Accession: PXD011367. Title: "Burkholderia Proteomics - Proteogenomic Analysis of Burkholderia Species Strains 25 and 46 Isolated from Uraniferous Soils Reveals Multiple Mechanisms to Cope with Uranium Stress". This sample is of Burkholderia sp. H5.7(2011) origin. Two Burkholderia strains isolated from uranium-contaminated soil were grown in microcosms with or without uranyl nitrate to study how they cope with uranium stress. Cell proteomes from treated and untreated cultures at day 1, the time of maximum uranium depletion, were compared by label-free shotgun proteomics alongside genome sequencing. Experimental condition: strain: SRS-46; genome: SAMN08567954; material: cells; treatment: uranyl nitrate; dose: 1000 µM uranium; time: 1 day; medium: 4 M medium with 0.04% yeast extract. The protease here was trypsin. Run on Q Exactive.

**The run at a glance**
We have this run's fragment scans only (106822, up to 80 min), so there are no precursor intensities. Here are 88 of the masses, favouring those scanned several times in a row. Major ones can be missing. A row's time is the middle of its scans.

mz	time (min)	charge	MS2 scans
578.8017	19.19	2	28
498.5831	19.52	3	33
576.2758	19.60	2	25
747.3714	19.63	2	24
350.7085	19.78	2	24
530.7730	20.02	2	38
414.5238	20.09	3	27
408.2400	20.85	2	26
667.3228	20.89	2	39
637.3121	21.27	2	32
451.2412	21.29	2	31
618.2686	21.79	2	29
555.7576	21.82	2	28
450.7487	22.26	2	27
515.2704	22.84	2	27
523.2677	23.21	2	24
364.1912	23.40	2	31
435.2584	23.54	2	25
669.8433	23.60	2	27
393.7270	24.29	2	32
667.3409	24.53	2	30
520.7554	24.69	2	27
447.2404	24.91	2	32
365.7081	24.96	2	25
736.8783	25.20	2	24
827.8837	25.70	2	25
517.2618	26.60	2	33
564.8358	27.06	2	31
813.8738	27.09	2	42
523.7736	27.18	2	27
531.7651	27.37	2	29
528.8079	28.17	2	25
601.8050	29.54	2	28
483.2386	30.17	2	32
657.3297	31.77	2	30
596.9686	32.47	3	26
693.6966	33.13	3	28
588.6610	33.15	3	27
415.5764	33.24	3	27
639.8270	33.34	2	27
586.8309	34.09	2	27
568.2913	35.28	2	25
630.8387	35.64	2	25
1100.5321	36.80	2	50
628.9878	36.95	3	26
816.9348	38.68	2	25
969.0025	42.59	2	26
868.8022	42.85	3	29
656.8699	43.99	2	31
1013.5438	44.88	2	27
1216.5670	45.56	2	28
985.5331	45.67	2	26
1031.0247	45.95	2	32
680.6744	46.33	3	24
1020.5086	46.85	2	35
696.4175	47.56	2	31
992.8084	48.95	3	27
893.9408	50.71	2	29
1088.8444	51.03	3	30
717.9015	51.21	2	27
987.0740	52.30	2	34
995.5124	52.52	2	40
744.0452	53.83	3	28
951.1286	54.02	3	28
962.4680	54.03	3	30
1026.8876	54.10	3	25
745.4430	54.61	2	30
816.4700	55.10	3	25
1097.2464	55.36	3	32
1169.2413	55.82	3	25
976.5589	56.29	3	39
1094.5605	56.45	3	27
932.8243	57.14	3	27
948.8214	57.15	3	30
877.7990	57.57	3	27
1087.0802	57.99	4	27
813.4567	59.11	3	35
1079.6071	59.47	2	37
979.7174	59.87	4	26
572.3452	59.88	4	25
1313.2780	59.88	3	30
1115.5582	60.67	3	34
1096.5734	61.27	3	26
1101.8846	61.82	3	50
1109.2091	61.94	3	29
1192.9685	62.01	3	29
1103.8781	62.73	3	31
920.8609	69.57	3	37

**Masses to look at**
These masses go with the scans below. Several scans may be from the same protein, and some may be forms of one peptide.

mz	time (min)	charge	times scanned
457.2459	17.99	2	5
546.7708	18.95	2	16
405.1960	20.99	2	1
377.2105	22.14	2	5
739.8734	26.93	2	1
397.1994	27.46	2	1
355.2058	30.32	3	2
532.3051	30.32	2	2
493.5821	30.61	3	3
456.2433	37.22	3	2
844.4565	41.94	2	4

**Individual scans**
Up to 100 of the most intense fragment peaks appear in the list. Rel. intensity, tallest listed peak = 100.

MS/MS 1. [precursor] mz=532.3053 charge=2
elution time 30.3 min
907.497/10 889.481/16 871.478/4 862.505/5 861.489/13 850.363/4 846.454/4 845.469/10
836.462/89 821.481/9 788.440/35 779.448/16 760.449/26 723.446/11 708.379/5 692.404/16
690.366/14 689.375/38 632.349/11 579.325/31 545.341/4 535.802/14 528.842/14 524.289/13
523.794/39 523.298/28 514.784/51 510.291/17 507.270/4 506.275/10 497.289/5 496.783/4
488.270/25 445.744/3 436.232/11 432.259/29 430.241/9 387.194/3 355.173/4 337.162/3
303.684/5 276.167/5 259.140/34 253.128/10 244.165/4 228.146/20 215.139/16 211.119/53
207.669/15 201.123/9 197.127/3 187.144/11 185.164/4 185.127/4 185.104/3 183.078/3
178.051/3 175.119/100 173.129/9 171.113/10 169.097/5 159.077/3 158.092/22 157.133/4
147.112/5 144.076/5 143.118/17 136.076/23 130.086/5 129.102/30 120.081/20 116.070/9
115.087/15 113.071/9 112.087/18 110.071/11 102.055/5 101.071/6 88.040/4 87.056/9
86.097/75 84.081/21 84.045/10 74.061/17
Top hit: ARGSLFGVTR
Posterior probability: 99%
Protein: Glycerol kinase (glpK, A0ABD6Q9M5, Burkholderia ubonensis)
Peak annotations:
| m/z | ion |
|---|---|
| 74.061 | imm(T) |
| 86.097 | imm(L/I) |
| 112.087 | imm(R-NH3) |
| 120.081 | imm(F) |
| 158.092 | y1-NH3 |
| 173.129 | internal SL-CO |
| 175.119 | y1 |
| 201.123 | internal SL |
| 211.119 | b2-NH3 |
| 228.146 | b2 |
| 259.140 | y2-NH3 |
| 276.167 | y2 |
| 355.173 | b4-NH3 |
| 432.259 | y4 |
| 488.270 | y9-NH3++ |
| 496.783 | y9++ |
| 497.289 | y9++ isotope |
| 523.298 | precursor-H2O++ |
| 523.794 | precursor-NH3++ |
| 579.325 | y5 |
| 632.349 | b6 |
| 689.375 | b7 |
| 692.404 | y6 |
| 760.449 | a8 |
| 779.448 | y7 |
| 788.440 | b8 |
| 836.462 | y8 |
| 861.489 | a9 |
| 871.478 | b9-H2O |
| 889.481 | b9 |

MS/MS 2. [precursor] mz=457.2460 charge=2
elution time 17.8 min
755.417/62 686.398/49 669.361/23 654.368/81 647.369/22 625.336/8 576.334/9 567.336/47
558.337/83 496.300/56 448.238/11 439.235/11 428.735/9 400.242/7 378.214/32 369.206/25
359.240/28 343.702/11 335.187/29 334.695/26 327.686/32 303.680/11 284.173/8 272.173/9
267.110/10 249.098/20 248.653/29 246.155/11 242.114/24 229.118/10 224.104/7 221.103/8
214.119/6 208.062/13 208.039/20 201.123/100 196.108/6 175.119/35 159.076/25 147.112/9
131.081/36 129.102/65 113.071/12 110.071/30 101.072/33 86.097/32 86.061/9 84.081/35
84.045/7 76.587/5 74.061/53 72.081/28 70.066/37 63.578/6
Top hit: GTTSAHLAR
Posterior probability: 99%
Protein: Glycerol kinase (glpK, A0ABD6Q9M5, Burkholderia ubonensis)
Peak annotations:
| m/z | ion |
|---|---|
| 74.061 | imm(T) |
| 86.097 | imm(L/I) |
| 110.071 | imm(H) |
| 131.081 | a2 |
| 159.076 | b2 |
| 175.119 | y1 |
| 242.114 | b3-H2O |
| 246.155 | y2 |
| 248.653 | y4++ |
| 284.173 | y5++ |
| 327.686 | y6++ |
| 359.240 | y3 |
| 369.206 | y7-H2O++ |
| 378.214 | y7++ |
| 428.735 | y8++ |
| 448.238 | precursor-H2O++ |
| 496.300 | y4 |
| 567.336 | y5 |
| 654.368 | y6 |
| 755.417 | y7 |

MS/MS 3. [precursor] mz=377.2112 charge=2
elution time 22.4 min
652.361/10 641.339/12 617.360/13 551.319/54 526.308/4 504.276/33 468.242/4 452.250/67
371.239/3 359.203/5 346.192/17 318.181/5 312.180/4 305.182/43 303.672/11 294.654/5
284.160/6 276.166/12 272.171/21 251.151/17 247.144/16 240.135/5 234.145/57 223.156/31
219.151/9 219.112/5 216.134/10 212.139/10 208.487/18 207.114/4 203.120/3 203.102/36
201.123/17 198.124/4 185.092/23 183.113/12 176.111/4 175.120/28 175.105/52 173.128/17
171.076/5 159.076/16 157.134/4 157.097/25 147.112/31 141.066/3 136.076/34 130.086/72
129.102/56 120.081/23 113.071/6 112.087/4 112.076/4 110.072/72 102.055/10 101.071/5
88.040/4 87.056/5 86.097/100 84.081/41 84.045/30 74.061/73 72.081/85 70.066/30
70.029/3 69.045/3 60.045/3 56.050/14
Top hit: TTVFASK
Posterior probability: 99%
Protein: Glycerol kinase (glpK, A0ABD6Q9M5, Burkholderia ubonensis)
Peak annotations:
| m/z | ion |
|---|---|
| 60.045 | imm(S) |
| 72.081 | imm(V) |
| 74.061 | a1 |
| 84.081 | imm(K-NH3) |
| 120.081 | imm(F) |
| 129.102 | y1-H2O |
| 130.086 | y1-NH3 |
| 141.066 | internal AS-H2O |
| 147.112 | y1 |
| 159.076 | internal AS |
| 173.128 | internal TV-CO |
| 175.105 | a2 |
| 183.113 | internal TV-H2O |
| 185.092 | b2-H2O |
| 201.123 | internal TV |
| 203.102 | b2 |
| 216.134 | y2-H2O |
| 219.112 | internal FA |
| 219.151 | internal VF-CO |
| 234.145 | y2 |
| 247.144 | internal VF |
| 276.166 | y5++ |
| 284.160 | b3-H2O |
| 305.182 | y3 |
| 318.181 | internal VFA |
| 452.250 | y4 |
| 551.319 | y5 |
| 652.361 | y6 |

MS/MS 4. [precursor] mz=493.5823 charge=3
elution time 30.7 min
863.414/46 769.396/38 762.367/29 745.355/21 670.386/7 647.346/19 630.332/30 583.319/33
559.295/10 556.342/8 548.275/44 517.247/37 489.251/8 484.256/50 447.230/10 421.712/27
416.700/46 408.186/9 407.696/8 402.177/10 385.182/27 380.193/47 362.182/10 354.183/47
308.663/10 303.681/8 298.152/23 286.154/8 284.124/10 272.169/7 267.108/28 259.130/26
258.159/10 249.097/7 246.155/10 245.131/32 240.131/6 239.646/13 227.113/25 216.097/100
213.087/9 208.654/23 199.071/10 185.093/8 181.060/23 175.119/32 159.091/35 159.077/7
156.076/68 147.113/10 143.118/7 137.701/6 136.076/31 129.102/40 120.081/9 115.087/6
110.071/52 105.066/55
Top hit: HELHVTDVTNASR
Posterior probability: 99%
Protein: Glycerol kinase (glpK, A0ABD6Q9M5, Burkholderia ubonensis)
Peak annotations:
| m/z | ion |
|---|---|
| 110.071 | imm(H) |
| 175.119 | y1 |
| 249.097 | b2-H2O |
| 259.130 | b4++ |
| 267.108 | b2 |
| 308.663 | b5++ |
| 362.182 | b3-H2O |
| 380.193 | b3 |
| 407.696 | b7-H2O++ |
| 416.700 | b7++ |
| 447.230 | y4 |
| 517.247 | b4 |
| 548.275 | y5 |
| 647.346 | y6 |
| 762.367 | y7 |
| 863.414 | y8 |

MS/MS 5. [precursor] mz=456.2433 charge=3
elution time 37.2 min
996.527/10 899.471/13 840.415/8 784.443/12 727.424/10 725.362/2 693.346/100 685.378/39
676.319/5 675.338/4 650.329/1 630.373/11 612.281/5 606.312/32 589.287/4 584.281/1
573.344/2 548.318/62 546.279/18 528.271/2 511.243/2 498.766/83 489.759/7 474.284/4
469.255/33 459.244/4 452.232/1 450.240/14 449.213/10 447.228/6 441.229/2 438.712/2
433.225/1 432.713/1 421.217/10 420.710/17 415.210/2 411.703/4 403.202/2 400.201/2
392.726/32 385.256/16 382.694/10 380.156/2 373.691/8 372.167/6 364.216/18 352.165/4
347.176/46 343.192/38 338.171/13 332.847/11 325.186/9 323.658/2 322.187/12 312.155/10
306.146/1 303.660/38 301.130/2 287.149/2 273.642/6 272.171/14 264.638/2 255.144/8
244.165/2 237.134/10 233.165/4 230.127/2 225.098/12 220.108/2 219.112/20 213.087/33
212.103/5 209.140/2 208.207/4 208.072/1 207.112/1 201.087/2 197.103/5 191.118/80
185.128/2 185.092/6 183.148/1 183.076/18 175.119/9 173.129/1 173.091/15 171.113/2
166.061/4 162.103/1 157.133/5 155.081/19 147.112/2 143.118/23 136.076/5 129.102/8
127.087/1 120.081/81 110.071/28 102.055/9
Top hit: EAGLPDVHYLPR
Posterior probability: 99%
Protein: Nucleotidyltransferase domain-containing protein (C5615_05605, A0A2S8J1G0, Burkholderia cepacia)
Peak annotations:
| m/z | ion |
|---|---|
| 102.055 | a1 |
| 110.071 | imm(H) |
| 136.076 | imm(Y) |
| 173.091 | a2 |
| 175.119 | y1 |
| 183.076 | b2-H2O |
| 201.087 | b2 |
| 255.144 | y2-NH3 |
| 272.171 | y2 |
| 312.155 | internal PDV |
| 343.192 | y5++ |
| 385.256 | y3 |
| 392.726 | y6++ |
| 449.213 | internal PDVH |
| 450.240 | y7++ |
| 489.759 | y8-H2O++ |
| 498.766 | y8++ |
| 548.318 | y4 |
| 612.281 | internal PDVHY |
| 685.378 | y5 |
| 725.362 | internal PDVHYL |
| 784.443 | y6 |
| 899.471 | y7 |
| 996.527 | y8 |
Probable co-eluting peptide: AFSHFRF (2+), giving b2 219.112, b3 306.146, y2 322.187, y3 469.255, y4 606.312, y5 693.346, y6 840.415

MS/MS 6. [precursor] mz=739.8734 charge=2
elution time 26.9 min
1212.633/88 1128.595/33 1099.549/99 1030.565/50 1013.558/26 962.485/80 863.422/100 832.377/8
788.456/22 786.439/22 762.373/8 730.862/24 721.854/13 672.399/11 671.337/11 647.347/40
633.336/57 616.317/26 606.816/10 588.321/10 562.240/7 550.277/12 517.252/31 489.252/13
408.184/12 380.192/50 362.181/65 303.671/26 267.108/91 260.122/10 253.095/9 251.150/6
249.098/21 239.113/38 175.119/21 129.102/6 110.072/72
The same neutral mass as scan 4, in a different charge state, but 4 min earlier. Shared peaks include scan 4's b2, b3, b4, y1, y6, y7 and y8.
Top hit: HELHVTDVTNASR
Posterior probability: 99%
Protein: Glycerol kinase (glpK, A0ABD6Q9M5, Burkholderia ubonensis)
Peak annotations:
| m/z | ion |
|---|---|
| 110.072 | imm(H) |
| 175.119 | y1 |
| 239.113 | a2 |
| 249.098 | b2-H2O |
| 251.150 | internal LH |
| 267.108 | b2 |
| 362.181 | b3-H2O |
| 380.192 | b3 |
| 517.252 | b4 |
| 550.277 | y10++ |
| 588.321 | a5 |
| 606.816 | y11++ |
| 616.317 | b5 |
| 647.347 | y6 |
| 671.337 | y12++ |
| 730.862 | precursor-H2O++ |
| 762.373 | y7 |
| 863.422 | y8 |
| 962.485 | y9 |
| 1099.549 | y10 |
| 1212.633 | y11 |

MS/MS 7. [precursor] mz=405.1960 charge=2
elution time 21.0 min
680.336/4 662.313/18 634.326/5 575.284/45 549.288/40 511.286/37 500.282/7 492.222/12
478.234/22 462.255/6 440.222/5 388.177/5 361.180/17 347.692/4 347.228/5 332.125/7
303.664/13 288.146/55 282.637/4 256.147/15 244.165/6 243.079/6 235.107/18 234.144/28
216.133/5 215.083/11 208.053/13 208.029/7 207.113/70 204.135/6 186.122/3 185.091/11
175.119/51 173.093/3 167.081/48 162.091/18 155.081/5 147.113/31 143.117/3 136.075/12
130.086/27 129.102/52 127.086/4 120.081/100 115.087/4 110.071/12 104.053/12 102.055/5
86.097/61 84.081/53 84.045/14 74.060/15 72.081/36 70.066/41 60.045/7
Top hit: FSPSM(+15.99)PK
Posterior probability: 98%
Protein: Glycerol kinase (glpK, A0ABD6Q9M5, Burkholderia ubonensis)
Peak annotations:
| m/z | ion |
|---|---|
| 60.045 | imm(S) |
| 70.066 | imm(P) |
| 84.081 | imm(K-NH3) |
| 104.053 | imm(M) |
| 120.081 | imm(F) |
| 129.102 | y1-H2O |
| 130.086 | y1-NH3 |
| 147.113 | y1 |
| 207.113 | a2 |
| 235.107 | b2 |
| 244.165 | y2 |
| 256.147 | y5-CH4SO++ |
| 288.146 | y5++ |
| 332.125 | internal PSM(+15.99) |
| 478.234 | y4 |
| 511.286 | y5-CH4SO |
| 575.284 | y5 |
| 662.313 | y6 |

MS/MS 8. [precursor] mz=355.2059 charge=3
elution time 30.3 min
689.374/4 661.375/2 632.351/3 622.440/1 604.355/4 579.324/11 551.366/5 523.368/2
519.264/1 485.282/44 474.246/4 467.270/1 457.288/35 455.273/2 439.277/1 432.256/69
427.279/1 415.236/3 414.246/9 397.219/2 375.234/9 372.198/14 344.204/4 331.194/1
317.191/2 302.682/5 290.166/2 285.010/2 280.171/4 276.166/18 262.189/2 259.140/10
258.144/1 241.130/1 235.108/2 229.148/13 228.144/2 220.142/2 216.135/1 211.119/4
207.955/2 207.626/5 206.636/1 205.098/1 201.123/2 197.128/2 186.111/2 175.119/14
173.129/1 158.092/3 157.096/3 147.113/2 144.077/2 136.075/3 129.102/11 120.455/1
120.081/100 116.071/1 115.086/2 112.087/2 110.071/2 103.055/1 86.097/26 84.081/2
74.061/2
The same neutral mass as scan 1, at another charge and at about the same time. Shared peaks include that scan's b2, b6, b7, y1, y2, y4 and y5.
Top hit: ARGSLFGVTR
Posterior probability: 99%
Protein: Glycerol kinase (glpK, A0ABD6Q9M5, Burkholderia ubonensis)
Peak annotations:
| m/z | ion |
|---|---|
| 74.061 | imm(T) |
| 86.097 | imm(L/I) |
| 112.087 | imm(R-NH3) |
| 120.081 | imm(F) |
| 129.102 | internal GV-CO |
| 157.096 | internal GV |
| 158.092 | y1-NH3 |
| 173.129 | internal SL-CO |
| 175.119 | y1 |
| 201.123 | internal SL |
| 205.098 | internal FG |
| 207.626 | y4-H2O++ |
| 211.119 | b2-NH3 |
| 228.144 | b2 |
| 258.144 | internal GSL |
| 259.140 | y2-NH3 |
| 276.166 | y2 |
| 290.166 | y5++ |
| 344.204 | a4 |
| 372.198 | b4 |
| 375.234 | y3 |
| 414.246 | y4-H2O |
| 432.256 | y4 |
| 457.288 | a5 |
| 467.270 | b5-H2O |
| 485.282 | b5 |
| 579.324 | y5 |
| 604.355 | a6 |
| 632.351 | b6 |
| 661.375 | a7 |
| 689.374 | b7 |

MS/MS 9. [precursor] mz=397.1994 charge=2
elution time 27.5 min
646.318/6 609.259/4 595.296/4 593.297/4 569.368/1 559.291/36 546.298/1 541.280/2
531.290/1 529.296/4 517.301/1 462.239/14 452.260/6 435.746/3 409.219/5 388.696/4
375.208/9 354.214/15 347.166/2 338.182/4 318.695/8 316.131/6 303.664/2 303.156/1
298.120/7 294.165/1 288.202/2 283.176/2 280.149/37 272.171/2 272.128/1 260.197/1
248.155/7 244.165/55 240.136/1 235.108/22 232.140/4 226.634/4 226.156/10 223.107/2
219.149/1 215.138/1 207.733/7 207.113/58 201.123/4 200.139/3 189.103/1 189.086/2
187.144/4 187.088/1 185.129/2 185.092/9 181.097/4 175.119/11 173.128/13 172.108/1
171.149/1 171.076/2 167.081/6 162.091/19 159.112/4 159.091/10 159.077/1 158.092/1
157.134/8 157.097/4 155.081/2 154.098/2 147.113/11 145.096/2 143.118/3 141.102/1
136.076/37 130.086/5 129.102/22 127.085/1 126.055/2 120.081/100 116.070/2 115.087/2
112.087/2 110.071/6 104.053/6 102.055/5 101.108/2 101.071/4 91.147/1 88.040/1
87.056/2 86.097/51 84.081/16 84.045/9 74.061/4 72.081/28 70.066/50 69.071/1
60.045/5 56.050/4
Relative to scan 7, the neutral mass is about 15.99 Da lighter. Shared peaks include scan 7's b2, y1 and y2. Moved by the same mass, divided by the ion's charge: that scan's y4 to 462.239, y5 to 559.291, y5++ to 280.149, y6 to 646.318.
Top hit: FSPSMPK
Posterior probability: 99%
Protein: Glycerol kinase (glpK, A0ABD6Q9M5, Burkholderia ubonensis)
Peak annotations:
| m/z | ion |
|---|---|
| 60.045 | imm(S) |
| 70.066 | imm(P) |
| 84.081 | imm(K-NH3) |
| 101.108 | imm(K) |
| 104.053 | imm(M) |
| 120.081 | imm(F) |
| 129.102 | y1-H2O |
| 130.086 | y1-NH3 |
| 147.113 | y1 |
| 157.097 | internal SP-CO |
| 167.081 | internal SP-H2O |
| 185.092 | internal SP |
| 207.113 | a2 |
| 223.107 | y4-NH3++ |
| 226.156 | y2-H2O |
| 235.108 | b2 |
| 244.165 | y2 |
| 280.149 | y5++ |
| 298.120 | internal PSM-H2O |
| 316.131 | internal PSM |
| 375.208 | y3 |
| 462.239 | y4 |
| 541.280 | y5-H2O |
| 559.291 | y5 |
| 646.318 | y6 |

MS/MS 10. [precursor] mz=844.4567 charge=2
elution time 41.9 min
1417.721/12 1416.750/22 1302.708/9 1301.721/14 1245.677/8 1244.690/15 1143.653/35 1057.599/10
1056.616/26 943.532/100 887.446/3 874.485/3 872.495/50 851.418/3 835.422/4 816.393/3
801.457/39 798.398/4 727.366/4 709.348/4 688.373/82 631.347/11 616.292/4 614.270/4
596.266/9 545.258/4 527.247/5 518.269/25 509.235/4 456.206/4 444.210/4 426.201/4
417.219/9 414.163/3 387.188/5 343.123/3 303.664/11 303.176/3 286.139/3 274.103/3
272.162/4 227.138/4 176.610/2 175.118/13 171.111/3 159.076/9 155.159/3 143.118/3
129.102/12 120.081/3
Top hit: TGLN(+0.98)GTSIAAIGITNQR
Posterior probability: 99%
Protein: Glycerol kinase (glpK, A0ABD6Q9M5, Burkholderia ubonensis)
Peak annotations:
| m/z | ion |
|---|---|
| 143.118 | internal GL-CO |
| 159.076 | b2 |
| 171.111 | internal GL |
| 175.118 | y1 |
| 272.162 | b3 |
| 274.103 | internal N(+0.98)GT |
| 286.139 | internal GLN(+0.98) |
| 303.176 | y2 |
| 387.188 | b4 |
| 417.219 | y3 |
| 426.201 | b5-H2O |
| 444.210 | b5 |
| 518.269 | y4 |
| 527.247 | b6-H2O |
| 545.258 | b6 |
| 614.270 | b7-H2O |
| 631.347 | y5 |
| 688.373 | y6 |
| 727.366 | b8-H2O |
| 798.398 | b9-H2O |
| 801.457 | y7 |
| 872.495 | y8 |
| 887.446 | b10 |
| 943.532 | y9 |
| 1056.616 | y10 |
| 1143.653 | y11 |
| 1244.690 | y12 |
| 1301.721 | y13 |
| 1416.750 | y14 |

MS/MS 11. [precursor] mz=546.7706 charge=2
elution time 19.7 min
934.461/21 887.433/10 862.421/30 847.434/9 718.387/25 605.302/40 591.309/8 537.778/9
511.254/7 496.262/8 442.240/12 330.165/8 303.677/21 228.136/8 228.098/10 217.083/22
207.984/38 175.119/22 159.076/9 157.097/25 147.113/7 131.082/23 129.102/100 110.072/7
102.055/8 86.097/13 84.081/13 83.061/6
Top hit: ASSEIYGHTK
Posterior probability: 99%
Protein: Glycerol kinase (glpK, A0ABD6Q9M5, Burkholderia ubonensis)
Peak annotations:
| m/z | ion |
|---|---|
| 84.081 | imm(K-NH3) |
| 86.097 | imm(L/I) |
| 102.055 | imm(E) |
| 110.072 | imm(H) |
| 129.102 | y1-H2O |
| 131.082 | a2 |
| 147.113 | y1 |
| 159.076 | b2 |
| 228.098 | b3-H2O |
| 330.165 | internal SEI |
| 442.240 | y4 |
| 511.254 | y9++ |
| 605.302 | y5 |
| 718.387 | y6 |
| 847.434 | y7 |
| 934.461 | y8 |

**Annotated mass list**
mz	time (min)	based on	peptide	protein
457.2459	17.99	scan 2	GTTSAHLAR	glpK
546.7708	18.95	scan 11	ASSEIYGHTK	glpK
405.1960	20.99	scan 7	FSPSM(+15.99)PK	glpK
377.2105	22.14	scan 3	TTVFASK	glpK
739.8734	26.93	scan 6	HELHVTDVTNASR	glpK
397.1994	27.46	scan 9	FSPSMPK	glpK
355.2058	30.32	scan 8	ARGSLFGVTR	glpK
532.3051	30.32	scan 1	ARGSLFGVTR	glpK
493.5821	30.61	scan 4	HELHVTDVTNASR	glpK
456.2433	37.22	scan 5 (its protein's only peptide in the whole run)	EAGLPDVHYLPR	Nucleotidyltransferase domain-containing protein (A0A2S8J1G0) (rests on one peptide)
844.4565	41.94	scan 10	TGLN(+0.98)GTSIAAIGITNQR	glpK

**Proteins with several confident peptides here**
- Scans 1, 2, 3, 4, 6, 7, 8, 9, 10 and 11: 7 peptides of Glycerol kinase (glpK, A0ABD6Q9M5, Burkholderia ubonensis). These scans cover residues 67-83, 176-188, 219-235, 359-377 and 469-475 of its 500 residues.